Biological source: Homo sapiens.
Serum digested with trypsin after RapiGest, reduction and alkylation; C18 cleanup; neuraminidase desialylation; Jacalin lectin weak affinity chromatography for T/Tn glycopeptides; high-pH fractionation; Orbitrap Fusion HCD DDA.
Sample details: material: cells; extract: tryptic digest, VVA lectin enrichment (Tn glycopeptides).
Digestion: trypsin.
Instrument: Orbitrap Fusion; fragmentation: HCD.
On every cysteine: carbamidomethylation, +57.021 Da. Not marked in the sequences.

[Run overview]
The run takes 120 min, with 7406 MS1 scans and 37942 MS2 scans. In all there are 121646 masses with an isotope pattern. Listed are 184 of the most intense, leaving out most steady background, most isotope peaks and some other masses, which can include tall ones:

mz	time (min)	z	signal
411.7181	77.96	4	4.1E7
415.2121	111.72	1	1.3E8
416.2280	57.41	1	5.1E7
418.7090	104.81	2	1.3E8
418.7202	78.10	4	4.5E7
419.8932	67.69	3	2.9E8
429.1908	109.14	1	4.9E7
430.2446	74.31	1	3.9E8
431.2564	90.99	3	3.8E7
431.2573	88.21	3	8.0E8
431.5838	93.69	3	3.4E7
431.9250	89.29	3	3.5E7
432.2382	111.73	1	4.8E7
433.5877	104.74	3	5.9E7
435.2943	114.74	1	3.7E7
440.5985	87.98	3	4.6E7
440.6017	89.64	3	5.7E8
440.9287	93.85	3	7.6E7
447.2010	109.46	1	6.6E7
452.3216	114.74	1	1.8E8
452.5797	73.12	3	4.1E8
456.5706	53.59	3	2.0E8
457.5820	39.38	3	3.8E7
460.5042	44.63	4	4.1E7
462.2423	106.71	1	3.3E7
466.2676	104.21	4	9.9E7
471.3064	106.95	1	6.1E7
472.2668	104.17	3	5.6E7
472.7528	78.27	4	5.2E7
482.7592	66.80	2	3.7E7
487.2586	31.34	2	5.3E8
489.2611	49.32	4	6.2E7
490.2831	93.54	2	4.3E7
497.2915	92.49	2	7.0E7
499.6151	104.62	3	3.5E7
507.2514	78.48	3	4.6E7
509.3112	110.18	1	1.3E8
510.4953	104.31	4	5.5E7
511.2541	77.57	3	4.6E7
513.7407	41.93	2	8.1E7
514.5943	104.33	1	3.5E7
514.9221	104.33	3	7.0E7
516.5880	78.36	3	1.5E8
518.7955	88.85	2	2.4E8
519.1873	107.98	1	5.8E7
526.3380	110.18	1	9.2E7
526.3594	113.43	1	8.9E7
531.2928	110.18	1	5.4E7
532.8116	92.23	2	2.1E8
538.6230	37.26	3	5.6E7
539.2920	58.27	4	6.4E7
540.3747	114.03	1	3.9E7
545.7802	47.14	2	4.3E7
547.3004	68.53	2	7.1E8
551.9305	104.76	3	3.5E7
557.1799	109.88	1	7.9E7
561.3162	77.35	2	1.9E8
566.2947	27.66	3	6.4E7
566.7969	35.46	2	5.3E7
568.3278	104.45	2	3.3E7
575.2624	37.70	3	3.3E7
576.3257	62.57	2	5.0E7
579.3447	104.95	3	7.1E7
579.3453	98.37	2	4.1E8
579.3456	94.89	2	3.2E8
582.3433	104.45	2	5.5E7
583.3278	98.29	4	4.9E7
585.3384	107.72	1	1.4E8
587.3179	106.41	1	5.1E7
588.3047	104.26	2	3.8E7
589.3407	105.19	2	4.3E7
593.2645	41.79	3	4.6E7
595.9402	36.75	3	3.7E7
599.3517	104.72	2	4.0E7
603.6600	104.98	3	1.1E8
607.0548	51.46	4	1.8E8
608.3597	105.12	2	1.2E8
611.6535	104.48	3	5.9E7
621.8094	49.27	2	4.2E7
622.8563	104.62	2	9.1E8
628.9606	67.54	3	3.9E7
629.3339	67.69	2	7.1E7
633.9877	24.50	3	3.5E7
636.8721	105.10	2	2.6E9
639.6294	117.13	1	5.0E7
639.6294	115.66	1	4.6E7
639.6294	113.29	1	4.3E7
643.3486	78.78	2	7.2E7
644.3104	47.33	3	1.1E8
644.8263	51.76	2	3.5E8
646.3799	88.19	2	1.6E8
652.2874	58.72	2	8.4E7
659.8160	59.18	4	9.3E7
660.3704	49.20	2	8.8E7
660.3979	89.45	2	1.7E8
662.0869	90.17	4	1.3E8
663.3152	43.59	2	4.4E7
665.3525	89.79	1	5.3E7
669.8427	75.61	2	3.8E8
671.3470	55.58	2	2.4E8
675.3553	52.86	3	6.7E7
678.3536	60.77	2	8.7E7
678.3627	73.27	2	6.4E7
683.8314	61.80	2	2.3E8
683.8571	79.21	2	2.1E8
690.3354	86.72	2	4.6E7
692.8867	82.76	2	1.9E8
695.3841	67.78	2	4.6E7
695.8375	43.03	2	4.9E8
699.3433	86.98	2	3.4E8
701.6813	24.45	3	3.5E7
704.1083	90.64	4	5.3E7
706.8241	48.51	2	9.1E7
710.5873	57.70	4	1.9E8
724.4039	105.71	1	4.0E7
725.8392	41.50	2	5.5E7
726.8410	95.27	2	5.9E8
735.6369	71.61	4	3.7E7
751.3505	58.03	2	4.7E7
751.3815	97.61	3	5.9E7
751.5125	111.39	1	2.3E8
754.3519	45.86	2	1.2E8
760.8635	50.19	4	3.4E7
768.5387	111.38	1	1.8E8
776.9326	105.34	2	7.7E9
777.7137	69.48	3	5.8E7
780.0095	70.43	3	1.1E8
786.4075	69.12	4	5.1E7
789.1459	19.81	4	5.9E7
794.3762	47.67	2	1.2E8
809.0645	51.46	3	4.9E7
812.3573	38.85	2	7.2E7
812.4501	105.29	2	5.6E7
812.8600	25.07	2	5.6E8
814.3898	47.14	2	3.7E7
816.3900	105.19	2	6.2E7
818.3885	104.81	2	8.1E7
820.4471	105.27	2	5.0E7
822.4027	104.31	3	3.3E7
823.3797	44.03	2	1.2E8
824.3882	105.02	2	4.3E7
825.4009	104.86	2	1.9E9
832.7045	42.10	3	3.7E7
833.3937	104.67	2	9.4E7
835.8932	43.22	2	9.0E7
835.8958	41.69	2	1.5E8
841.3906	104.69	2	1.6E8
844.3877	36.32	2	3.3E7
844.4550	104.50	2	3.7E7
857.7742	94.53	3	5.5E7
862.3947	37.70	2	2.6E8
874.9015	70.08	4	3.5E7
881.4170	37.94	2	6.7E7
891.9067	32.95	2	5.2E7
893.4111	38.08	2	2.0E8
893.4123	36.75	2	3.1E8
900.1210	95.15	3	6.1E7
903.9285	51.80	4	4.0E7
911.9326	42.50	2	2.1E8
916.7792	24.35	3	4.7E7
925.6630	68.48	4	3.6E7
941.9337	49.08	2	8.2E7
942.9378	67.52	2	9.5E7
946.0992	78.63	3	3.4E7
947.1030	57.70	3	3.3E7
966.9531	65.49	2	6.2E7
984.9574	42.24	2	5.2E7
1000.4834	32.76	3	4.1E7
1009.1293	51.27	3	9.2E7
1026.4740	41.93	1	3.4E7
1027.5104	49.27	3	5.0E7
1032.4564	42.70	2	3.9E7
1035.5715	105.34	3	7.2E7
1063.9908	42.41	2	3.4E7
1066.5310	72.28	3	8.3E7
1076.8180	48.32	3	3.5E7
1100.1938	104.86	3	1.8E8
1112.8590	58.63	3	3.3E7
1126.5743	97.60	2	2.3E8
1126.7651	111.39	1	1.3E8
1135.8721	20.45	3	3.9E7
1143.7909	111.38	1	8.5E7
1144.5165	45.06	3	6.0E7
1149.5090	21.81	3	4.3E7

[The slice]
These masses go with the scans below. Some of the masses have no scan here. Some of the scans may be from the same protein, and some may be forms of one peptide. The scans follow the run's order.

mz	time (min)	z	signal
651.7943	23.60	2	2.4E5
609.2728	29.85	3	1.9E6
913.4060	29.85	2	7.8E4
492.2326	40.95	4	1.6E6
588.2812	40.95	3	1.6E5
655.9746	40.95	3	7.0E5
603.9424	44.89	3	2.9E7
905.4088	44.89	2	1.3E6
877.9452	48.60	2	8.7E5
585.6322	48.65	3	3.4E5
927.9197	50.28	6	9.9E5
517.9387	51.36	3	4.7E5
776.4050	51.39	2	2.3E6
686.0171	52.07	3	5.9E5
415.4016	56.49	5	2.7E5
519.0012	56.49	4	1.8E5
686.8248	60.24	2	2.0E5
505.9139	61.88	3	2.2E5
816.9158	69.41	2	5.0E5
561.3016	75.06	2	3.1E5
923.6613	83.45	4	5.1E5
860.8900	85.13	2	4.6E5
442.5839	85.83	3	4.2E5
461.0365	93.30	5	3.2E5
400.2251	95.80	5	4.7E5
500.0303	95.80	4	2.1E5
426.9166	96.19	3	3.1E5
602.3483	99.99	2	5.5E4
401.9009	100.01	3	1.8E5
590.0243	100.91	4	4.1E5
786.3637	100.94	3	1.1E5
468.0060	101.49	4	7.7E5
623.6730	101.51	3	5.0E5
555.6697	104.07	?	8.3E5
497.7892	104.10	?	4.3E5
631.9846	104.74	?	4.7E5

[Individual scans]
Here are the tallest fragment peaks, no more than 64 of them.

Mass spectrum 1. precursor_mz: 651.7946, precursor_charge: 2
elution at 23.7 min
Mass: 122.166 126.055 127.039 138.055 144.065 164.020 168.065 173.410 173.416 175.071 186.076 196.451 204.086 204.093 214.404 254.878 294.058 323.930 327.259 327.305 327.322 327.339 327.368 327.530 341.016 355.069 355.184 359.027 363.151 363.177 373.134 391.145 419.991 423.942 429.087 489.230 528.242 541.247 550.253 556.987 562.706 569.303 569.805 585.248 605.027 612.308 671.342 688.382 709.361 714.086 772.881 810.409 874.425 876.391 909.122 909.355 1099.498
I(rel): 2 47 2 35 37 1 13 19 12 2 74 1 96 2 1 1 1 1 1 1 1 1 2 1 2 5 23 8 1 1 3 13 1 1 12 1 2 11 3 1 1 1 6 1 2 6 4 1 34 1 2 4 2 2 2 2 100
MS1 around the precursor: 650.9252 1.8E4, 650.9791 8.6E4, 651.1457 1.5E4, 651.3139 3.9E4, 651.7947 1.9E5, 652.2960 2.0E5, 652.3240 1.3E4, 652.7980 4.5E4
Candidate: SSDTPPPGGER with O-linked sugar of composition HexNAc1 (+203.079 Da) (unlocalised)
Est. probability: 90%
Not ruled out: none in contention
Protein: Lysyl oxidase homolog 1 (LOXL1, Q08397)
Fragment annotation: 612.31 -> y6, 709.36 -> y7, 355.18 -> y7^2+, 810.41 -> y8, 175.07 -> b2, 391.15 -> b4, 585.25 -> b6, 373.13 -> b4-H2O, 363.15 -> a4, 138.06 -> ox HexNAc fragment, 144.07 -> ox HexNAc fragment, 168.07 -> ox HexNAc-2H2O, 186.08 -> ox HexNAc-H2O, 204.09 -> ox HexNAc, 550.25 -> Y0^2+, 1099.50 -> Y0

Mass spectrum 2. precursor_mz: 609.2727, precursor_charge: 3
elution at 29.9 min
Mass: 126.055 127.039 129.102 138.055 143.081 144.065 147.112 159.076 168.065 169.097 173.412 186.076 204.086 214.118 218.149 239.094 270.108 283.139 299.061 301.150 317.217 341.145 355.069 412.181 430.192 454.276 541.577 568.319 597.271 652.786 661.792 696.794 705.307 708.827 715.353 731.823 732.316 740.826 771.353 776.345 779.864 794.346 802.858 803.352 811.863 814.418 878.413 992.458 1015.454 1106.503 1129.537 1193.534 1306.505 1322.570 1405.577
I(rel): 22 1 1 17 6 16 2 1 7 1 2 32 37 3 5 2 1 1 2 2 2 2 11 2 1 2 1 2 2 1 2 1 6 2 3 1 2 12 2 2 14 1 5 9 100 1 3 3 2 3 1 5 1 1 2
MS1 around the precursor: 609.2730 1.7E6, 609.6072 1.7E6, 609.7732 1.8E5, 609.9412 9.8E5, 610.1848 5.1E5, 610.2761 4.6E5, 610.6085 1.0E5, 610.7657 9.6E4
Candidate: AAASESNNYM(ox)NHVAK with O-linked sugar of composition HexNAc1 (+203.079 Da) (unlocalised)
Est. probability: 90%
Not ruled out: none in contention
Protein: D-glucuronyl C5-epimerase (GLCE, O94923)
Fragment annotation: 147.11 -> y1, 218.15 -> y2, 317.22 -> y3, 454.28 -> y4, 568.32 -> y5, 715.35 -> y6, 878.41 -> y7, 992.46 -> y8, 1106.50 -> y9, 1193.53 -> y10, 597.27 -> y10^2+, 1322.57 -> y11, 661.79 -> y11^2+, 705.31 -> y12^2+, 740.83 -> y13^2+, 776.35 -> y14^2+, 143.08 -> b2, 214.12 -> b3, 301.15 -> b4, 430.19 -> b5, 1306.51 -> b12, 1405.58 -> b13, 129.10 -> y1-H2O, 814.42 -> y7-CH4SO, 1129.54 -> y10-CH4SO, 652.79 -> y11-H2O^2+, 696.79 -> y12-NH3^2+, 708.83 -> y13-CH4SO^2+, 731.82 -> y13-H2O^2+, 732.32 -> y13-NH3^2+, 283.14 -> b4-H2O, 412.18 -> b5-H2O, 138.06 -> ox HexNAc fragment, 144.07 -> ox HexNAc fragment, 168.07 -> ox HexNAc-2H2O, 186.08 -> ox HexNAc-H2O, 204.09 -> ox HexNAc, 541.58 -> Y0^3+, 811.86 -> Y0^2+, 159.08 -> internal AS

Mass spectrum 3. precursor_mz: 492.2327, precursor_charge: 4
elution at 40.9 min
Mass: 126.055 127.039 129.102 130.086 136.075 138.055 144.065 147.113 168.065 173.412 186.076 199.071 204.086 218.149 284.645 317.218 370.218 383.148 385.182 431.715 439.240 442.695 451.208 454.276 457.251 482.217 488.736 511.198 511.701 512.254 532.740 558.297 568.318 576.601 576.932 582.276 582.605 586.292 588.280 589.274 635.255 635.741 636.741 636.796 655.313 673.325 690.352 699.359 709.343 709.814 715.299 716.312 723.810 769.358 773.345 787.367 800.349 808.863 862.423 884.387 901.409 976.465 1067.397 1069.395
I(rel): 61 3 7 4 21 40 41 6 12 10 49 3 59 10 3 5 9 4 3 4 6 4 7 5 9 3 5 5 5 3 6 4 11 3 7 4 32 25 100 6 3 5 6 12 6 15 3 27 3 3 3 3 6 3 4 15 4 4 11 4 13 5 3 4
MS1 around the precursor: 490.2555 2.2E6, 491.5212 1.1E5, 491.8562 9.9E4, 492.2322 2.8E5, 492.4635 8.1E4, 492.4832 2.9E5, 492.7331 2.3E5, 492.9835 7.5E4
Candidate: RAAASESNNYMNHVAK and O-linked sugar of composition HexNAc1 (+203.079 Da), position not fixed by the fragments
Est. probability: 90%
Not ruled out: none in contention
Protein: D-glucuronyl C5-epimerase (GLCE, O94923)
Fragment annotation: 147.11 -> y1, 218.15 -> y2, 317.22 -> y3, 454.28 -> y4, 568.32 -> y5, 699.36 -> y6, 862.42 -> y7, 431.72 -> y7^2+, 976.47 -> y8, 488.74 -> y8^2+, 589.27 -> y10^2+, 370.22 -> b4, 457.25 -> b5, 586.29 -> b6, 673.33 -> b7, 787.37 -> b8, 901.41 -> b9, 451.21 -> b9^2+, 532.74 -> b10^2+, 723.81 -> b13^2+, 773.35 -> b14^2+, 808.86 -> b15^2+, 129.10 -> y1-H2O, 130.09 -> y1-NH3, 439.24 -> b5-H2O, 284.65 -> b6-H2O^2+, 655.31 -> b7-H2O, 769.36 -> b8-H2O, 385.18 -> b8-H2O^2+, 884.39 -> b9-NH3, 442.70 -> b9-NH3^2+, 715.30 -> b13-NH3^2+, 800.35 -> b15-NH3^2+, 558.30 -> a6, 138.06 -> ox HexNAc fragment, 144.07 -> ox HexNAc fragment, 168.07 -> ox HexNAc-2H2O, 186.08 -> ox HexNAc-H2O, 204.09 -> ox HexNAc, 588.28 -> Y0^3+, 383.15 -> internal MNH, 482.22 -> internal MNHV, 136.08 -> imm. Y

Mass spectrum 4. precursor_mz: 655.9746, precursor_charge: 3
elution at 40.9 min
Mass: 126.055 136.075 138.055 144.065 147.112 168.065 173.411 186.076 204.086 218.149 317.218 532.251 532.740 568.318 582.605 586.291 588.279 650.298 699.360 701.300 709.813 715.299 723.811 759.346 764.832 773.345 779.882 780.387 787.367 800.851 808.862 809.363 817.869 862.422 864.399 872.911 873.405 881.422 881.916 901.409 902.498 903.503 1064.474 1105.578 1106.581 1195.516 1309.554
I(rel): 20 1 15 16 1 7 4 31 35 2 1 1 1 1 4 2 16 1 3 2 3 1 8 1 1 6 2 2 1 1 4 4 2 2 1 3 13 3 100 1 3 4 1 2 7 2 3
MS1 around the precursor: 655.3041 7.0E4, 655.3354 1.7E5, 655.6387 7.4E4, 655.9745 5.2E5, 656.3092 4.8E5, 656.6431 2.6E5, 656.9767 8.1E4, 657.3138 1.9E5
Candidate: RAAASESNNYMNHVAK, carrying O-linked sugar of composition HexNAc1 (+203.079 Da) at an undetermined site
Est. probability: 90%
Not ruled out: none in contention
Protein: D-glucuronyl C5-epimerase (GLCE, O94923)
Fragment annotation: 147.11 -> y1, 218.15 -> y2, 317.22 -> y3, 568.32 -> y5, 699.36 -> y6, 862.42 -> y7, 586.29 -> b6, 787.37 -> b8, 901.41 -> b9, 1064.47 -> b10, 532.74 -> b10^2+, 1195.52 -> b11, 1309.55 -> b12, 723.81 -> b13^2+, 773.35 -> b14^2+, 808.86 -> b15^2+, 759.35 -> y14-H2O^2+, 715.30 -> b13-NH3^2+, 764.83 -> b14-NH3^2+, 138.06 -> ox HexNAc fragment, 144.07 -> ox HexNAc fragment, 168.07 -> ox HexNAc-2H2O, 186.08 -> ox HexNAc-H2O, 204.09 -> ox HexNAc, 588.28 -> Y0^3+, 881.92 -> Y0^2+, 136.08 -> imm. Y, 809.36 -> b15^2+ iso1

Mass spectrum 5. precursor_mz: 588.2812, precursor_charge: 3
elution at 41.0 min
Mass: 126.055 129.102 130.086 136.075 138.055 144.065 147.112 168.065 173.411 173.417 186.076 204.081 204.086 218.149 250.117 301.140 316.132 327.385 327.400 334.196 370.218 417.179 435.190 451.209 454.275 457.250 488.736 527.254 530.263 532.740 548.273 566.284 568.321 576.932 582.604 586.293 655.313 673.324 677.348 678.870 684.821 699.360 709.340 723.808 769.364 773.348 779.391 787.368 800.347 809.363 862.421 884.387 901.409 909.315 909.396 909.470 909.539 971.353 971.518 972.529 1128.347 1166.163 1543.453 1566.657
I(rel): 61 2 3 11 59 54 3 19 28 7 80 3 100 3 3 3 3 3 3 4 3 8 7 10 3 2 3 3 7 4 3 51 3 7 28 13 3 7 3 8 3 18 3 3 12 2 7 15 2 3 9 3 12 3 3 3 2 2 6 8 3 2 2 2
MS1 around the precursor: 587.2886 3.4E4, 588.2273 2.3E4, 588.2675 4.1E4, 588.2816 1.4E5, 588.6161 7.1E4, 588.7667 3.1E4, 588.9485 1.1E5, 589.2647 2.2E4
Candidate: RAAASESNNYMNHVAK
Est. probability: 99%
Not ruled out: none in contention
Protein: D-glucuronyl C5-epimerase (GLCE, O94923)
Fragment annotation: 147.11 -> y1, 218.15 -> y2, 454.28 -> y4, 568.32 -> y5, 699.36 -> y6, 862.42 -> y7, 488.74 -> y8^2+, 370.22 -> b4, 457.25 -> b5, 586.29 -> b6, 673.32 -> b7, 787.37 -> b8, 901.41 -> b9, 451.21 -> b9^2+, 532.74 -> b10^2+, 723.81 -> b13^2+, 773.35 -> b14^2+, 129.10 -> y1-H2O, 130.09 -> y1-NH3, 655.31 -> b7-H2O, 884.39 -> b9-NH3, 800.35 -> b15-NH3^2+, 582.60 -> parent-NH3^3+, 136.08 -> imm. Y

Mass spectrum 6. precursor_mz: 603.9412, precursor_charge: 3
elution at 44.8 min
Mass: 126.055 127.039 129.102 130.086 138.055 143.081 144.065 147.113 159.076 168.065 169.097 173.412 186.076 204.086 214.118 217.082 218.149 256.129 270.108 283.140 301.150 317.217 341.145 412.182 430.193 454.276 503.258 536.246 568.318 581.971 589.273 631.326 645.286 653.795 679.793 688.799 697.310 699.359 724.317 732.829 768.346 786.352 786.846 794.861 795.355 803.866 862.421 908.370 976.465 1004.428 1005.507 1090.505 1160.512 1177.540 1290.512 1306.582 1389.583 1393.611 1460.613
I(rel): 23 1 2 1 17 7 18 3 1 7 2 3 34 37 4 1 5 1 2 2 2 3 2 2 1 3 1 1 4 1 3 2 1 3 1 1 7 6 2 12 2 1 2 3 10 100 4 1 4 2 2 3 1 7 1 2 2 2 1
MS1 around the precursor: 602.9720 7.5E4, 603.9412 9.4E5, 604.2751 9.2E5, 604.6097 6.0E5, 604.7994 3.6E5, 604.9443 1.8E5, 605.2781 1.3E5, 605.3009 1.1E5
Candidate: AAASESNNYMNHVAK with O-linked sugar of composition HexNAc1 (+203.079 Da); the site is not settled
Est. probability: 90%
Not ruled out: none in contention
Protein: D-glucuronyl C5-epimerase (GLCE, O94923)
Fragment annotation: 147.11 -> y1, 218.15 -> y2, 317.22 -> y3, 454.28 -> y4, 568.32 -> y5, 699.36 -> y6, 862.42 -> y7, 976.47 -> y8, 1090.51 -> y9, 1177.54 -> y10, 589.27 -> y10^2+, 1306.58 -> y11, 653.80 -> y11^2+, 1393.61 -> y12, 697.31 -> y12^2+, 732.83 -> y13^2+, 768.35 -> y14^2+, 143.08 -> b2, 214.12 -> b3, 301.15 -> b4, 430.19 -> b5, 908.37 -> b9, 1290.51 -> b12, 1389.58 -> b13, 1460.61 -> b14, 129.10 -> y1-H2O, 130.09 -> y1-NH3, 1160.51 -> y10-NH3, 645.29 -> y11-NH3^2+, 688.80 -> y12-NH3^2+, 724.32 -> y13-NH3^2+, 283.14 -> b4-H2O, 412.18 -> b5-H2O, 138.06 -> ox HexNAc fragment, 144.07 -> ox HexNAc fragment, 168.07 -> ox HexNAc-2H2O, 186.08 -> ox HexNAc-H2O, 204.09 -> ox HexNAc, 536.25 -> Y0^3+, 803.87 -> Y0^2+, 159.08 -> internal AS, 217.08 -> internal SE

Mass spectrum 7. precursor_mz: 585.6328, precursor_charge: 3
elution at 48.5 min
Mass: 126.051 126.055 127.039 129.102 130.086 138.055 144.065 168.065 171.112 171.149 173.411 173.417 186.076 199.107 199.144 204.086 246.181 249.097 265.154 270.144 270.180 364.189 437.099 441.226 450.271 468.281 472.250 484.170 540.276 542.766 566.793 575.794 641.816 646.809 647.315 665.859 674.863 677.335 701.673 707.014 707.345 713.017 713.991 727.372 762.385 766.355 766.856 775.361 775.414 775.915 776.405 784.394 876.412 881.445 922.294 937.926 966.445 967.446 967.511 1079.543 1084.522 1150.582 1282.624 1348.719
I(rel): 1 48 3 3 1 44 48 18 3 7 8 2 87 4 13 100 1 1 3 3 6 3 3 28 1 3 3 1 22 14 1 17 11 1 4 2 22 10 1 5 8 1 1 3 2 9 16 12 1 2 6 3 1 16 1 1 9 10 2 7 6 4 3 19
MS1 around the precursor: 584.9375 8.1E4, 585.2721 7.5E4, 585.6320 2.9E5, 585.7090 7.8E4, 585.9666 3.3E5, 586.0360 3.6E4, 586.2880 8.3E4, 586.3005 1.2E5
Candidate: VVAPTPGPGTPAER with O-linked sugar of composition HexNAc2 (+406.159 Da); the site is not settled
Est. probability: 90%
Not ruled out: none in contention
Protein: Beta-secretase 2 (BACE2, Q9Y5Z0)
Fragment annotation: 472.25 -> y4, 727.37 -> y7, 364.19 -> y7^2+, 784.39 -> y8, 881.45 -> y9, 441.23 -> y9^2+, 1079.54 -> y11, 540.28 -> y11^2+, 1150.58 -> y12, 575.79 -> y12^2+, 199.14 -> b2, 270.18 -> b3, 468.28 -> b5, 566.79 -> y12-H2O^2+, 450.27 -> b5-H2O, 171.15 -> a2, 138.06 -> ox HexNAc fragment, 144.07 -> ox HexNAc fragment, 168.07 -> ox HexNAc-2H2O, 186.08 -> ox HexNAc-H2O, 204.09 -> ox HexNAc, 674.86 -> Y0^2+, 776.41 -> Y1^2+, 1348.72 -> Y0, 171.11 -> internal VA, 199.11 -> internal PT, 270.14 -> internal APT

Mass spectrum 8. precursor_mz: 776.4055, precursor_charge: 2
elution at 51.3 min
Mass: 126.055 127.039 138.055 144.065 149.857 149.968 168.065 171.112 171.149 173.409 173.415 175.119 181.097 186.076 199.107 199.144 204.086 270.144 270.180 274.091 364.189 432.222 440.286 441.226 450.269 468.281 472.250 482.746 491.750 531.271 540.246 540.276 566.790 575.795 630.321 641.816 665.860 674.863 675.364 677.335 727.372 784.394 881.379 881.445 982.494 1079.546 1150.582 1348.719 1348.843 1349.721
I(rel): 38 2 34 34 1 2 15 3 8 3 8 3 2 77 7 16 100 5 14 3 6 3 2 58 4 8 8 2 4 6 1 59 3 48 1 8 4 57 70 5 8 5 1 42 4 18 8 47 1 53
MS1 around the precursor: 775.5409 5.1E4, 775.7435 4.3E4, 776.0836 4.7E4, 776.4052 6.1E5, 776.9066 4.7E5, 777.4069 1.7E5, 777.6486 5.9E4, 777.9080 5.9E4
Candidate: VVAPTPGPGTPAER, carrying O-linked sugar of composition HexNAc1 (+203.079 Da) at an undetermined site
Est. probability: 90%
Not ruled out: none in contention
Protein: Beta-secretase 2 (BACE2, Q9Y5Z0)
Fragment annotation: 175.12 -> y1, 472.25 -> y4, 630.32 -> y6, 727.37 -> y7, 364.19 -> y7^2+, 784.39 -> y8, 881.45 -> y9, 441.23 -> y9^2+, 982.49 -> y10, 491.75 -> y10^2+, 1079.55 -> y11, 540.28 -> y11^2+, 1150.58 -> y12, 575.80 -> y12^2+, 199.14 -> b2, 270.18 -> b3, 468.28 -> b5, 432.22 -> y9-H2O^2+, 482.75 -> y10-H2O^2+, 531.27 -> y11-H2O^2+, 566.79 -> y12-H2O^2+, 450.27 -> b5-H2O, 171.15 -> a2, 440.29 -> a5, 138.06 -> ox HexNAc fragment, 144.07 -> ox HexNAc fragment, 168.07 -> ox HexNAc-2H2O, 186.08 -> ox HexNAc-H2O, 204.09 -> ox HexNAc, 674.86 -> Y0^2+, 1348.72 -> Y0, 171.11 -> internal VA, 181.10 -> internal PT-H2O, 199.11 -> internal PT, 270.14 -> internal APT, 675.36 -> Y0^2+ iso1, 1349.72 -> Y0 iso1

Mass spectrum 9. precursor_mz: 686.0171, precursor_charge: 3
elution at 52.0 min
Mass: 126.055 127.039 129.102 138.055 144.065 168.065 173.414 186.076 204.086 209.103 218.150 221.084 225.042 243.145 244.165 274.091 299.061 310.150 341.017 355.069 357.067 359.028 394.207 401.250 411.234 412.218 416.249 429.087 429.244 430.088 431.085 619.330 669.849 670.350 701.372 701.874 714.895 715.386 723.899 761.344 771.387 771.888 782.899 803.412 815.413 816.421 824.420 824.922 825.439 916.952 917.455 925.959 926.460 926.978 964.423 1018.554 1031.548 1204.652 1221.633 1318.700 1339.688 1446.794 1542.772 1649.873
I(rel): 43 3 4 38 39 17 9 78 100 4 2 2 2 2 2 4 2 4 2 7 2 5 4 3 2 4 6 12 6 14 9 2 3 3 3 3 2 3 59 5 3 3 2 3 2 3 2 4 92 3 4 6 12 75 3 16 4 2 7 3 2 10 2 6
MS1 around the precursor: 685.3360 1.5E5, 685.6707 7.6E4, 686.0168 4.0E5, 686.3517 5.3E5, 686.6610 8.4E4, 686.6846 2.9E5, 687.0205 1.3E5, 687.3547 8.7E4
Candidate: none found

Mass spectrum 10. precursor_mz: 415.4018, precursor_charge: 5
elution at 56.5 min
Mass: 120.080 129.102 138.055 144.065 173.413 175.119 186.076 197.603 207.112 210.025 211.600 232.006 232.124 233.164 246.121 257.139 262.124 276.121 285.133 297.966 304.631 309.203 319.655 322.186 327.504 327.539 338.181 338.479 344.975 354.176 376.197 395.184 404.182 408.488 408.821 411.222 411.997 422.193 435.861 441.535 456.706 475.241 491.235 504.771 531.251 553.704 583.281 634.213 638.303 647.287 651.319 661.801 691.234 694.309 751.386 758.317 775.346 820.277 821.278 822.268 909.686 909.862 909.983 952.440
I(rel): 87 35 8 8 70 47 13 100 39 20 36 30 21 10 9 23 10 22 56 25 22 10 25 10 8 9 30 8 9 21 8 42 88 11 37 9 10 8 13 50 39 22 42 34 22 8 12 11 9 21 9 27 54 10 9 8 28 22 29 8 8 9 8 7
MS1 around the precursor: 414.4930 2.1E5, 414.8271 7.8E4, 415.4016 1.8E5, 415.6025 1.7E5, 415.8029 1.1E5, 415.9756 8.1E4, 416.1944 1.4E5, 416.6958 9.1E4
Candidate: PQQHFLPNQAHQGDHYR
Est. probability: 99%
Not ruled out: none in contention
Protein: Angiomotin (AMOT, Q4VCS5)
Fragment annotation: 175.12 -> y1, 338.18 -> y2, 475.24 -> y3, 647.29 -> y5, 775.35 -> y6, 456.71 -> y7^2+, 661.80 -> y11^2+, 441.54 -> y11^3+, 354.18 -> b3, 491.24 -> b4, 246.12 -> b4^2+, 638.30 -> b5, 319.66 -> b5^2+, 751.39 -> b6, 376.20 -> b6^2+, 758.32 -> y6-NH3, 412.00 -> parent-NH3^5+, 120.08 -> imm. F

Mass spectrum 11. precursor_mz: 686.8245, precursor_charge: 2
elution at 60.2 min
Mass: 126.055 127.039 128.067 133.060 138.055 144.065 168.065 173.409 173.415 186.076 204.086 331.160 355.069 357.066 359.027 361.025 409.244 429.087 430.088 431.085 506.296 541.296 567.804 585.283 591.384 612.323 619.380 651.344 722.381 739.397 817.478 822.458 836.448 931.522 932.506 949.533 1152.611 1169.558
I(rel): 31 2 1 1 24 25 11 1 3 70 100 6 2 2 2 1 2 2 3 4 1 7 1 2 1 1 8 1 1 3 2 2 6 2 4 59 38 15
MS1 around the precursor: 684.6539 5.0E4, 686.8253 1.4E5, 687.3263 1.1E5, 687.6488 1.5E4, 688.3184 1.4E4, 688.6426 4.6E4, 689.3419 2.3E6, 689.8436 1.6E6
Candidate: none found

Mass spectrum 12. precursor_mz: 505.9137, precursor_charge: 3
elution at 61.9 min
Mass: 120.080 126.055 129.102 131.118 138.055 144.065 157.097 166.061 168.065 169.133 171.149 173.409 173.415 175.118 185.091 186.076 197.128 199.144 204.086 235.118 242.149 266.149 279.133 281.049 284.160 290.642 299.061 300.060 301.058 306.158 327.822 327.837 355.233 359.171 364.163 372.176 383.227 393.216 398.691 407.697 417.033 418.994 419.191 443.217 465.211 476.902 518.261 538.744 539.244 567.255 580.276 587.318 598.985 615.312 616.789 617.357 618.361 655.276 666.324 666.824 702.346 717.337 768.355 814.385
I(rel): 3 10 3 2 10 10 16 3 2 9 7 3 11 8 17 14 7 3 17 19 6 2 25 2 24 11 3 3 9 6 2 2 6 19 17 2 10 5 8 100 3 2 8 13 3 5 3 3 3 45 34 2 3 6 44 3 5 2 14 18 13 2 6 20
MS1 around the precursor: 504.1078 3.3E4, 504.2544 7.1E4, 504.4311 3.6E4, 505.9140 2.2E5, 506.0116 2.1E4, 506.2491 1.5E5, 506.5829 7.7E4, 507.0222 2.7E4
Candidate: SPVVGFDPHHHMR
Est. probability: 99%
Not ruled out: none in contention
Protein: Transducin-like enhancer protein 4 (TLE4, Q04727)
Fragment annotation: 175.12 -> y1, 306.16 -> y2, 443.22 -> y3, 580.28 -> y4, 290.64 -> y4^2+, 717.34 -> y5, 359.17 -> y5^2+, 814.39 -> y6, 407.70 -> y6^2+, 465.21 -> y7^2+, 538.74 -> y8^2+, 567.26 -> y9^2+, 616.79 -> y10^2+, 666.32 -> y11^2+, 476.90 -> y12^3+, 185.09 -> b2, 284.16 -> b3, 383.23 -> b4, 587.32 -> b6, 702.35 -> b7, 266.15 -> b3-H2O, 157.10 -> a2, 355.23 -> a4, 169.13 -> internal PV-CO, 171.15 -> internal VV-CO, 197.13 -> internal PV, 199.14 -> internal VV, 235.12 -> internal PH, 372.18 -> internal PHH, 419.19 -> internal VGFD, 615.31 -> internal PVVGFD, 120.08 -> imm. F, 539.24 -> y8^2+ iso1, 666.82 -> y11^2+ iso1

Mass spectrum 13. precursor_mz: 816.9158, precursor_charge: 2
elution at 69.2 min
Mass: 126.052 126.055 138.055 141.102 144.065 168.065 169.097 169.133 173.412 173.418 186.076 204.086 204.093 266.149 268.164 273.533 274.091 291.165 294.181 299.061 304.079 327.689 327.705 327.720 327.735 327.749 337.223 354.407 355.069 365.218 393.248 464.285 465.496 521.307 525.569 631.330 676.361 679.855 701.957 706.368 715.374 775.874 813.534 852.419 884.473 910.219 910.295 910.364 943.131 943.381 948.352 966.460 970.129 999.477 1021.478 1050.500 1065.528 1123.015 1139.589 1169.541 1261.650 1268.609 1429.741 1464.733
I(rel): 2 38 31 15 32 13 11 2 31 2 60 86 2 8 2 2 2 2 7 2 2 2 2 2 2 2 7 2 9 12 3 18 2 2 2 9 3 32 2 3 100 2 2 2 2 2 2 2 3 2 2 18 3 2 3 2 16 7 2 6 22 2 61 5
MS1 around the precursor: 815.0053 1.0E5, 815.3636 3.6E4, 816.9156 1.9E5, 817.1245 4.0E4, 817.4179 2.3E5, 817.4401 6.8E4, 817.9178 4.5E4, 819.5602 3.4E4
Candidate: APPVVGGFNSNVGSK with O-linked sugar of composition HexNAc1 (+203.079 Da); the site is not settled
Est. probability: 90%
Not ruled out: none in contention
Protein: D-glucuronyl C5-epimerase (GLCE, O94923)
Fragment annotation: 291.17 -> y3, 852.42 -> y8, 966.46 -> y10, 1065.53 -> y11, 1261.65 -> y13, 631.33 -> y13^2+, 679.86 -> y14^2+, 169.10 -> b2, 266.15 -> b3, 365.22 -> b4, 464.29 -> b5, 521.31 -> b6, 1139.59 -> b12, 141.10 -> a2, 337.22 -> a4, 138.06 -> ox HexNAc fragment, 144.07 -> ox HexNAc fragment, 168.07 -> ox HexNAc-2H2O, 186.08 -> ox HexNAc-H2O, 204.09 -> ox HexNAc, 715.37 -> Y0^2+, 1429.74 -> Y0, 294.18 -> internal PPV, 393.25 -> internal PPVV

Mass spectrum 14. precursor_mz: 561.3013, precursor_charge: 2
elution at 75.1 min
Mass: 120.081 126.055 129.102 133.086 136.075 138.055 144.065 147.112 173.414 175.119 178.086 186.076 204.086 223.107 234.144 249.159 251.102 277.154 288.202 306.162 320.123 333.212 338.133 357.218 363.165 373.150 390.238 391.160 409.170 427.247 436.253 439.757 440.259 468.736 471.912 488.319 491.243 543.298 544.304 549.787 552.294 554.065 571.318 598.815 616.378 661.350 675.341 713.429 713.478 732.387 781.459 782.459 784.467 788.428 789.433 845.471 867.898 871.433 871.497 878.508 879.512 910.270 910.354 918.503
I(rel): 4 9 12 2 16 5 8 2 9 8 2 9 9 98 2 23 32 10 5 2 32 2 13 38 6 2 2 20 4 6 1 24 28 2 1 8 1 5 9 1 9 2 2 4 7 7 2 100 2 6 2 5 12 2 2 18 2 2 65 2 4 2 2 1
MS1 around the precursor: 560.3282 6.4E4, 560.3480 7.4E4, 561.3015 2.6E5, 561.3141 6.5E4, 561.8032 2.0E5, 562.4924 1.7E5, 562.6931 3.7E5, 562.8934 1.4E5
Candidate: SYSAPQSLLR
Est. probability: 99%
Not ruled out: none in contention
Protein: Zinc finger protein 865 (ZNF865, P0CJ78)
Fragment annotation: 175.12 -> y1, 288.20 -> y2, 488.32 -> y4, 616.38 -> y5, 713.43 -> y6, 357.22 -> y6^2+, 784.47 -> y7, 871.50 -> y8, 436.25 -> y8^2+, 251.10 -> b2, 338.13 -> b3, 409.17 -> b4, 427.25 -> y8-H2O^2+, 320.12 -> b3-H2O, 391.16 -> b4-H2O, 223.11 -> a2, 552.29 -> parent-H2O^2+, 136.08 -> imm. Y

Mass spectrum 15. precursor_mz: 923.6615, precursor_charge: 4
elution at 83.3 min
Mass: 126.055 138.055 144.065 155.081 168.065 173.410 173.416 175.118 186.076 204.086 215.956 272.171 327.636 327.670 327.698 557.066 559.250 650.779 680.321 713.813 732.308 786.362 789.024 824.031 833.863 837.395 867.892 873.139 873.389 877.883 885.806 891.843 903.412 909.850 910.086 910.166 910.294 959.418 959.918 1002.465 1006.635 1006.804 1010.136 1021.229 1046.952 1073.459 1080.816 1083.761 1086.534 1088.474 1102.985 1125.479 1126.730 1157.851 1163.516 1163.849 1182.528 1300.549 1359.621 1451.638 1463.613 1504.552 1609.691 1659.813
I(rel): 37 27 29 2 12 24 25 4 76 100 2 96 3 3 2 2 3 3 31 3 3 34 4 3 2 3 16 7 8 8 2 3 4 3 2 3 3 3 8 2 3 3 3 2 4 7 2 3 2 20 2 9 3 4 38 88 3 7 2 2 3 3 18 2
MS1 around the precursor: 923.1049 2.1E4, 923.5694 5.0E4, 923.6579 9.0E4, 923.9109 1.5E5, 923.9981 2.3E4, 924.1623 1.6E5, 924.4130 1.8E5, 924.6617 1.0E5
Candidate: no reliable match

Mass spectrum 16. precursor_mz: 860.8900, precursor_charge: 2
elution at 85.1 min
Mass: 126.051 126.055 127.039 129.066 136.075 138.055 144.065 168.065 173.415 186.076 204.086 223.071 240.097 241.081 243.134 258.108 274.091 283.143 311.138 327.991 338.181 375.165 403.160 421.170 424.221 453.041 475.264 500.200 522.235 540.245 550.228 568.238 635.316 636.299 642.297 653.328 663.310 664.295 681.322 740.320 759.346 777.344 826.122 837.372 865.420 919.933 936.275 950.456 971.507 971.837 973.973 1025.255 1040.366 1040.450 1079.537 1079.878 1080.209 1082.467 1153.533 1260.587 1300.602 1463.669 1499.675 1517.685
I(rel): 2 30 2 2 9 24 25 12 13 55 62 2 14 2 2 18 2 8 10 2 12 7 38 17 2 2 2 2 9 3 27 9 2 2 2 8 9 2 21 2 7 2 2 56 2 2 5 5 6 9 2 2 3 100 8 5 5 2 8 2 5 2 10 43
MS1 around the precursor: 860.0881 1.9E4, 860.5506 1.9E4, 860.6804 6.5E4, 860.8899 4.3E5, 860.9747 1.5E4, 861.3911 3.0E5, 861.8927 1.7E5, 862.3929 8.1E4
Candidate: EQYFIPGT(O-HexNAc1)EDYR
Est. probability: 90%
Not ruled out: none in contention
Protein: Slit homolog 2 protein (SLIT2, O94813)
Fragment annotation: 338.18 -> y2, 740.32 -> y6, 837.37 -> y7, 950.46 -> y8, 1260.59 -> y10, 258.11 -> b2, 421.17 -> b3, 568.24 -> b4, 681.32 -> b5, 240.10 -> b2-H2O, 241.08 -> b2-NH3, 403.16 -> b3-H2O, 550.23 -> b4-H2O, 663.31 -> b5-H2O, 664.30 -> b5-NH3, 540.25 -> a4, 653.33 -> a5, 138.06 -> ox HexNAc fragment, 144.07 -> ox HexNAc fragment, 168.07 -> ox HexNAc-2H2O, 186.08 -> ox HexNAc-H2O, 204.09 -> ox HexNAc, 759.35 -> Y0^2+, 1517.69 -> Y0, 283.14 -> internal YF-CO, 311.14 -> internal YF, 424.22 -> internal YFI, 500.20 -> internal PGTED, 136.08 -> imm. Y

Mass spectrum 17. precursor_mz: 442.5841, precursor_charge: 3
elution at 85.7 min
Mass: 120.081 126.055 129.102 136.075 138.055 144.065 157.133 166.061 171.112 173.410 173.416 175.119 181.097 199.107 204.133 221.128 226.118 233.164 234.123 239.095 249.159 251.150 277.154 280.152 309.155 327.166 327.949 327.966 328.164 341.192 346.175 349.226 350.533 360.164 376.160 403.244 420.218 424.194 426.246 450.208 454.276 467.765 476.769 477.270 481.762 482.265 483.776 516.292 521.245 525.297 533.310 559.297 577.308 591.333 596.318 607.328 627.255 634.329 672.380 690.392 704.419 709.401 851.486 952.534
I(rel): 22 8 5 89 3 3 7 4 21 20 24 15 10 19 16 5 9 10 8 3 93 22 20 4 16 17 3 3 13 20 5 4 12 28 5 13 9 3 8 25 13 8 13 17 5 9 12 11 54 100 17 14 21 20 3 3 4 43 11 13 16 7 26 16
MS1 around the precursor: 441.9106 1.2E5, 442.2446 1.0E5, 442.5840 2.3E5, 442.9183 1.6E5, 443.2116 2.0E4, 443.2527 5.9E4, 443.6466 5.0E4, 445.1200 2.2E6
Candidate: IYPTFLHLHGK
Est. probability: 99%
Not ruled out: none in contention
Protein: FACT complex subunit SSRP1 (SSRP1, Q08945)
Fragment annotation: 204.13 -> y2, 341.19 -> y3, 454.28 -> y4, 591.33 -> y5, 704.42 -> y6, 851.49 -> y7, 426.25 -> y7^2+, 952.53 -> y8, 476.77 -> y8^2+, 525.30 -> y9^2+, 350.53 -> y9^3+, 277.15 -> b2, 129.10 -> y1-H2O, 467.77 -> y8-H2O^2+, 516.29 -> y9-H2O^2+, 249.16 -> a2, 171.11 -> internal PT-CO, 181.10 -> internal PT-H2O, 199.11 -> internal PT, 251.15 -> internal LH, 328.16 -> internal PTF-H2O, 346.18 -> internal PTF, 596.32 -> internal PTFLH, 709.40 -> internal PTFLHL, 120.08 -> imm. F, 136.08 -> imm. Y

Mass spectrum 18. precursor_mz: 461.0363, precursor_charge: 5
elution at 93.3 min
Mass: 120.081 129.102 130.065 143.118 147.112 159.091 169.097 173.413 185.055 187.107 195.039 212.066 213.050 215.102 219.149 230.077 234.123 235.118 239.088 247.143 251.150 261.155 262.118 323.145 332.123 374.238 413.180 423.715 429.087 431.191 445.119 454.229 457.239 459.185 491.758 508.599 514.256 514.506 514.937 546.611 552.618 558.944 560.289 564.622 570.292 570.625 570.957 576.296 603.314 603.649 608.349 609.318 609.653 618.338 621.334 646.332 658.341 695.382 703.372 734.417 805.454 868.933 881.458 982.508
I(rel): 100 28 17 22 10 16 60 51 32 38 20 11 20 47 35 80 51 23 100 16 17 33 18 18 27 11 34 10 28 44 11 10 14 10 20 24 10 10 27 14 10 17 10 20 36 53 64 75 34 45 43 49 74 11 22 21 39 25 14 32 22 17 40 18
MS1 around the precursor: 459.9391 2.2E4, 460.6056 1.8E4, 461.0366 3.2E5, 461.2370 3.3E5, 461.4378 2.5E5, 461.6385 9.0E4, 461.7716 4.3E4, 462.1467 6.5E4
Candidate: VDNFVANHLATHTWSPHLNK
Est. probability: 99%
Not ruled out: none in contention
Protein: Biorientation of chromosomes in cell division protein 1-like 1 (BOD1L1, Q8NFC6)
Fragment annotation: 147.11 -> y1, 261.16 -> y2, 374.24 -> y3, 608.35 -> y5, 695.38 -> y6, 881.46 -> y7, 982.51 -> y8, 491.76 -> y8^2+, 560.29 -> y9^2+, 552.62 -> y14^3+, 576.30 -> y15^3+, 609.32 -> y16^3+, 658.34 -> y17^3+, 215.10 -> b2, 129.10 -> y1-H2O, 459.19 -> b4-NH3, 187.11 -> a2, 323.15 -> internal ANH, 120.08 -> imm. F, 159.09 -> imm. W, 609.65 -> y16^3+ iso1

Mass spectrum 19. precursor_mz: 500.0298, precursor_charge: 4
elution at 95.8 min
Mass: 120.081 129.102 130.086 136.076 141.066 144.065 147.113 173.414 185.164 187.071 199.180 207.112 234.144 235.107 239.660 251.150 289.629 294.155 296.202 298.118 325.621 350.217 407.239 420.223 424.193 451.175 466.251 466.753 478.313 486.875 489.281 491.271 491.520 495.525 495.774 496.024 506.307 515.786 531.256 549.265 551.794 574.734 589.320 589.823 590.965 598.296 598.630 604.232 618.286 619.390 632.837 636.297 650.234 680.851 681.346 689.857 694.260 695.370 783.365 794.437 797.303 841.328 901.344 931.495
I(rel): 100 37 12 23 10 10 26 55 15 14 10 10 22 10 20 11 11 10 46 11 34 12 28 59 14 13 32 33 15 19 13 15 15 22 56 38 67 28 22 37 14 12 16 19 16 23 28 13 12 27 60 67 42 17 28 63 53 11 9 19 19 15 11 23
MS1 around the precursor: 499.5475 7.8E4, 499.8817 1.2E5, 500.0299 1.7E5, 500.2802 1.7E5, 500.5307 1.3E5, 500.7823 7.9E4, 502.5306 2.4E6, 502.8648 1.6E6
Candidate: VIHGVINSFVHVEQYKK
Est. probability: 99%
Not ruled out: none in contention
Protein: Cullin-2 (CUL2, Q13617)
Fragment annotation: 147.11 -> y1, 695.37 -> y5, 794.44 -> y6, 931.50 -> y7, 466.25 -> y7^2+, 515.79 -> y8^2+, 589.32 -> y9^2+, 632.84 -> y10^2+, 689.86 -> y11^2+, 350.22 -> b3, 407.24 -> b4, 506.31 -> b5, 619.39 -> b6, 129.10 -> y1-H2O, 130.09 -> y1-NH3, 680.85 -> y11-H2O^2+, 681.35 -> y11-NH3^2+, 185.16 -> a2, 478.31 -> a5, 495.53 -> parent-H2O^4+, 495.77 -> parent-NH3^4+, 207.11 -> internal SF-CO, 235.11 -> internal SF, 251.15 -> internal IH, 294.16 -> internal HGV, 420.22 -> internal QYK, 549.27 -> internal EQYK, 120.08 -> imm. F, 136.08 -> imm. Y, 466.75 -> y7^2+ iso1, 496.02 -> parent-NH3^4+ iso1, 589.82 -> y9^2+ iso1

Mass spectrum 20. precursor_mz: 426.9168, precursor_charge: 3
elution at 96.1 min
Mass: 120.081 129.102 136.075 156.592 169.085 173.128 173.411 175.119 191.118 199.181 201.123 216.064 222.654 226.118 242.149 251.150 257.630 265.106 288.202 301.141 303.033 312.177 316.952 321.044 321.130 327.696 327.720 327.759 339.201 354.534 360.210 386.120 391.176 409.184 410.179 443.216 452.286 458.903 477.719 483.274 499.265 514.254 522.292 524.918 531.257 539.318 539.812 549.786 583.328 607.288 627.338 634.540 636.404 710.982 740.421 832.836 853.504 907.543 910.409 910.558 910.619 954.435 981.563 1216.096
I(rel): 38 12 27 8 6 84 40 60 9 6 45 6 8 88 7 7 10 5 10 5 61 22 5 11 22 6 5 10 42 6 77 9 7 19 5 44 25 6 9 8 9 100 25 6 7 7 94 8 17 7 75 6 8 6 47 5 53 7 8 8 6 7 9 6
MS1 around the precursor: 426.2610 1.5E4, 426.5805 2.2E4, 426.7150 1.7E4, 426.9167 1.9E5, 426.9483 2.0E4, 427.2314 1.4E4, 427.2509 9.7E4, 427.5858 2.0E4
Candidate: ISPQLLLAMHR
Est. probability: 99%
Not ruled out: none in contention
Protein: Metal transporter CNNM2 (CNNM2, Q9H8M5)
Fragment annotation: 175.12 -> y1, 312.18 -> y2, 156.59 -> y2^2+, 443.22 -> y3, 514.25 -> y4, 257.63 -> y4^2+, 627.34 -> y5, 740.42 -> y6, 853.50 -> y7, 981.56 -> y8, 539.81 -> y9^2+, 360.21 -> y9^3+, 583.33 -> y10^2+, 201.12 -> b2, 539.32 -> b5, 522.29 -> b5-NH3, 173.13 -> a2, 226.12 -> internal PQ, 242.15 -> internal QL, 339.20 -> internal PQL, 452.29 -> internal PQLL, 636.40 -> internal PQLLLA

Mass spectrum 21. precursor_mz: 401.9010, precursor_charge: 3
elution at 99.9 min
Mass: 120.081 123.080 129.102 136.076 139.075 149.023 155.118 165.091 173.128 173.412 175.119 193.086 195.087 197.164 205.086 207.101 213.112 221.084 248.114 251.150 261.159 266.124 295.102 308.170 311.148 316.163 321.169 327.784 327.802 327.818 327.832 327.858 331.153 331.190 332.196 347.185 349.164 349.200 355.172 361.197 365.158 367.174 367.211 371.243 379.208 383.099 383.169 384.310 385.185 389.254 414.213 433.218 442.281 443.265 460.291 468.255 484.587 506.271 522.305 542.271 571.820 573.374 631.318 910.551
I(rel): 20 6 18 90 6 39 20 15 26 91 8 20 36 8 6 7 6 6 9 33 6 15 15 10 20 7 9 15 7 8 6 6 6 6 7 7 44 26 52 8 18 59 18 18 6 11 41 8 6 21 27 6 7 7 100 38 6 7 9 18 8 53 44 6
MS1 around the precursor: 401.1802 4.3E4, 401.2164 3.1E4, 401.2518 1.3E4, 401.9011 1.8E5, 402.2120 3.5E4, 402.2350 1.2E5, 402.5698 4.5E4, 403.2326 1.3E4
Candidate: KFLALYLHGAA
Est. probability: 99%
Not ruled out: none in contention
Protein: Large ribosomal subunit protein mL37 (MRPL37, Q9BZE1)
Fragment annotation: 355.17 -> y4, 468.26 -> y5, 631.32 -> y6, 316.16 -> y6^2+, 389.25 -> b3, 460.29 -> b4, 573.37 -> b5, 522.31 -> b9^2+, 371.24 -> b3-H2O, 442.28 -> b4-H2O, 443.27 -> b4-NH3, 266.12 -> internal HGA, 308.17 -> internal LHG, 332.20 -> internal FLA, 379.21 -> internal LHGA, 414.21 -> internal YLH, 120.08 -> imm. F, 136.08 -> imm. Y

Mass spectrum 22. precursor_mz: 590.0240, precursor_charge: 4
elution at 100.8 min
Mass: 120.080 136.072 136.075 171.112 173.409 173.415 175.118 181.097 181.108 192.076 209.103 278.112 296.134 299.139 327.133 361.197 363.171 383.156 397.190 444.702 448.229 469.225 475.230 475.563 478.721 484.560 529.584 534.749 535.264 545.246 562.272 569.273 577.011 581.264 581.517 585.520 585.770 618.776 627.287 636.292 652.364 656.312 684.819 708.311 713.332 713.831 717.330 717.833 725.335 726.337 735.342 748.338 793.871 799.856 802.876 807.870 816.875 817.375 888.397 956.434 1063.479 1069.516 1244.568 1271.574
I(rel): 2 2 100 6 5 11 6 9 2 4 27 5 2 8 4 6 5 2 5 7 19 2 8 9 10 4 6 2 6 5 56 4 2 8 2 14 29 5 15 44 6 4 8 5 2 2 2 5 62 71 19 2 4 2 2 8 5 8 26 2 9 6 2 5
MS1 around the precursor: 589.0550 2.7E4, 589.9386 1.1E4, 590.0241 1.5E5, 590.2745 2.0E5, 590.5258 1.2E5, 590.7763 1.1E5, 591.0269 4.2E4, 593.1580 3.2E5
Candidate: AHSFVNHYISDPTYYNSWR
Est. probability: 99%
Not ruled out: none in contention
Protein: Protein sidekick-2 (SDK2, Q58EX2)
Fragment annotation: 175.12 -> y1, 361.20 -> y2, 448.23 -> y3, 562.27 -> y4, 725.34 -> y5, 363.17 -> y5^2+, 888.40 -> y6, 444.70 -> y6^2+, 209.10 -> b2, 296.13 -> b3, 656.31 -> b6, 397.19 -> b7^2+, 956.43 -> b8, 478.72 -> b8^2+, 1069.52 -> b9, 535.26 -> b9^2+, 1271.57 -> b11, 636.29 -> b11^2+, 684.82 -> b12^2+, 735.34 -> b13^2+, 816.88 -> b14^2+, 545.25 -> y4-NH3, 708.31 -> y5-NH3, 534.75 -> y8-H2O^2+, 627.29 -> b11-H2O^2+, 726.34 -> b13-H2O^2+, 807.87 -> b14-H2O^2+, 181.11 -> a2, 585.52 -> parent-H2O^4+, 585.77 -> parent-NH3^4+, 278.11 -> internal YN, 299.14 -> internal YY-CO, 327.13 -> internal YY, 120.08 -> imm. F, 136.08 -> imm. Y, 817.38 -> b14^2+ iso1

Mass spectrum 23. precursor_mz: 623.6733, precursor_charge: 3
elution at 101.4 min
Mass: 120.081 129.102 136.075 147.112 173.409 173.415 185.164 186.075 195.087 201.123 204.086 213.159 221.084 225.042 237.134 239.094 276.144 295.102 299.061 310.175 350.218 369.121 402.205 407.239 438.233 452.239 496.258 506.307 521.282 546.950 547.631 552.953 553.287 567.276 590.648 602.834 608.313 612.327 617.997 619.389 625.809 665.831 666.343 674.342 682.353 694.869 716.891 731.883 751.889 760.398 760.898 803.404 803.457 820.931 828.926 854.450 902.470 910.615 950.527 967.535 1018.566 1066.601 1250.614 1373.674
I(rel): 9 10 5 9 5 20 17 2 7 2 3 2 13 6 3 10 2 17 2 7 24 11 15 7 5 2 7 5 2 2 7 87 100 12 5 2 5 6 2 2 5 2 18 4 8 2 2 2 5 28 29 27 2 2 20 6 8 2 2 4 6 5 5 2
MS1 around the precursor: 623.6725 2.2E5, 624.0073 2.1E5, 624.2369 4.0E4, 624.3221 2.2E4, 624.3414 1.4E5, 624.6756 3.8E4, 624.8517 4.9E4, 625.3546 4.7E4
Against scan 19, this peptide measures about 128.09 Da lighter. Shared peaks include that scan's b3, b4, b5, b6 and y1. Shifted by that mass, divided by the ion's charge: that scan's y5 to 567.28 (y4 here), y6 to 666.34 (y5 here), y7 to 803.40 (y6 here), y7^2+ to 402.21 (y6^2+ here), y11^2+ to 625.81 (y10^2+ here).
Candidate: VIHGVINSFVHVEQYK
Est. probability: 99%
Not ruled out: none in contention
Protein: Cullin-2 (CUL2, Q13617)
Fragment annotation: 147.11 -> y1, 310.18 -> y2, 438.23 -> y3, 567.28 -> y4, 666.34 -> y5, 803.40 -> y6, 402.21 -> y6^2+, 902.47 -> y7, 1250.61 -> y10, 625.81 -> y10^2+, 682.35 -> y11^2+, 731.88 -> y12^2+, 760.40 -> y13^2+, 828.93 -> y14^2+, 552.95 -> y14^3+, 590.65 -> y15^3+, 213.16 -> b2, 350.22 -> b3, 407.24 -> b4, 506.31 -> b5, 619.39 -> b6, 967.54 -> b9, 1066.60 -> b10, 129.10 -> y1-H2O, 751.89 -> y13-NH3^2+, 185.16 -> a2, 618.00 -> parent-NH3^3+, 120.08 -> imm. F, 136.08 -> imm. Y, 553.29 -> y14^3+ iso1, 760.90 -> y13^2+ iso1

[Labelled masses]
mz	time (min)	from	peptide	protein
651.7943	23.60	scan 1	SSDTPPPGGER, carrying O-linked sugar of composition HexNAc1 (+203.079 Da) at an undetermined site	LOXL1
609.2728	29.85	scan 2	AAASESNNYM(ox)NHVAK with O-linked sugar of composition HexNAc1 (+203.079 Da); the site is not settled	GLCE
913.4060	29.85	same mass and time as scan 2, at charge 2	AAASESNNYM(ox)NHVAK and O-linked sugar of composition HexNAc1 (+203.079 Da), position not fixed by the fragments	GLCE
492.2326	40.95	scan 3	RAAASESNNYMNHVAK + O-linked sugar of composition HexNAc1 (+203.079 Da) (site open)	GLCE
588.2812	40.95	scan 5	RAAASESNNYMNHVAK	GLCE
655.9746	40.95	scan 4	RAAASESNNYMNHVAK and O-linked sugar of composition HexNAc1 (+203.079 Da), position not fixed by the fragments	GLCE
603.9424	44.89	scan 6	AAASESNNYMNHVAK + O-linked sugar of composition HexNAc1 (+203.079 Da) (site open)	GLCE
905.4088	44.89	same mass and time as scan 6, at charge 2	AAASESNNYMNHVAK, carrying O-linked sugar of composition HexNAc1 (+203.079 Da) at an undetermined site	GLCE
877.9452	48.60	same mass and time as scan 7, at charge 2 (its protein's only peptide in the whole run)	VVAPTPGPGTPAER, carrying O-linked sugar of composition HexNAc2 (+406.159 Da) at an undetermined site	BACE2 (rests on one peptide)
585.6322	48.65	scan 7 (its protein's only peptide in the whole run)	VVAPTPGPGTPAER + O-linked sugar of composition HexNAc2 (+406.159 Da) (site open)	BACE2 (rests on one peptide)
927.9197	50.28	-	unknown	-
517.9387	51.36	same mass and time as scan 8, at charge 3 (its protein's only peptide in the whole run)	VVAPTPGPGTPAER plus O-linked sugar of composition HexNAc1 (+203.079 Da), site not determined	BACE2 (rests on one peptide)
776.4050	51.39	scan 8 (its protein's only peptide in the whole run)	VVAPTPGPGTPAER, carrying O-linked sugar of composition HexNAc1 (+203.079 Da) at an undetermined site	BACE2 (rests on one peptide)
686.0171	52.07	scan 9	unknown	-
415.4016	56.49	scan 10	PQQHFLPNQAHQGDHYR	AMOT
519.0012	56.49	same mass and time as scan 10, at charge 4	PQQHFLPNQAHQGDHYR	AMOT
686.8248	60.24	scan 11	unknown	-
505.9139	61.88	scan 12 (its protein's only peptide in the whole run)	SPVVGFDPHHHMR	TLE4 (rests on one peptide)
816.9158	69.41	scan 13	APPVVGGFNSNVGSK, carrying O-linked sugar of composition HexNAc1 (+203.079 Da) at an undetermined site	GLCE
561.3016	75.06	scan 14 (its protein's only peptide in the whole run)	SYSAPQSLLR	ZNF865 (rests on one peptide)
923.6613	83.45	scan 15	unknown	-
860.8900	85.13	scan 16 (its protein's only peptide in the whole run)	EQYFIPGT(O-HexNAc1)EDYR	SLIT2 (rests on one peptide)
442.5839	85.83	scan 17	IYPTFLHLHGK	SSRP1
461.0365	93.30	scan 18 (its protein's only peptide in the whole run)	VDNFVANHLATHTWSPHLNK	BOD1L1 (rests on one peptide)
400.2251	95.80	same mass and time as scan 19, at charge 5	VIHGVINSFVHVEQYKK	CUL2
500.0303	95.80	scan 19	VIHGVINSFVHVEQYKK	CUL2
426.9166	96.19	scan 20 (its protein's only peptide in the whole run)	ISPQLLLAMHR	CNNM2 (rests on one peptide)
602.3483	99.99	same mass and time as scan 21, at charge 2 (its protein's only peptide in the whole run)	KFLALYLHGAA	MRPL37 (rests on one peptide)
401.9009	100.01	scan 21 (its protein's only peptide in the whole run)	KFLALYLHGAA	MRPL37 (rests on one peptide)
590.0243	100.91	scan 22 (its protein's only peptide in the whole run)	AHSFVNHYISDPTYYNSWR	SDK2 (rests on one peptide)
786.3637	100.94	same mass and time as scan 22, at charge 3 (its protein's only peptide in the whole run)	AHSFVNHYISDPTYYNSWR	SDK2 (rests on one peptide)
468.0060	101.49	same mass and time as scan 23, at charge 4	VIHGVINSFVHVEQYK	CUL2
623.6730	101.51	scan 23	VIHGVINSFVHVEQYK	CUL2
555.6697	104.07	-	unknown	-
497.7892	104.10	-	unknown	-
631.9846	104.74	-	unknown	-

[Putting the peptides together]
- Scans 2, 3, 4, 5, 6 and 13: 3 peptides of D-glucuronyl C5-epimerase (GLCE, O94923). These scans cover residues 55-70 and 84-98 of its 617 residues.
- Scans 19 and 23: 2 peptides of Cullin-2 (CUL2, Q13617). These scans cover residues 180-196 of its 745 residues.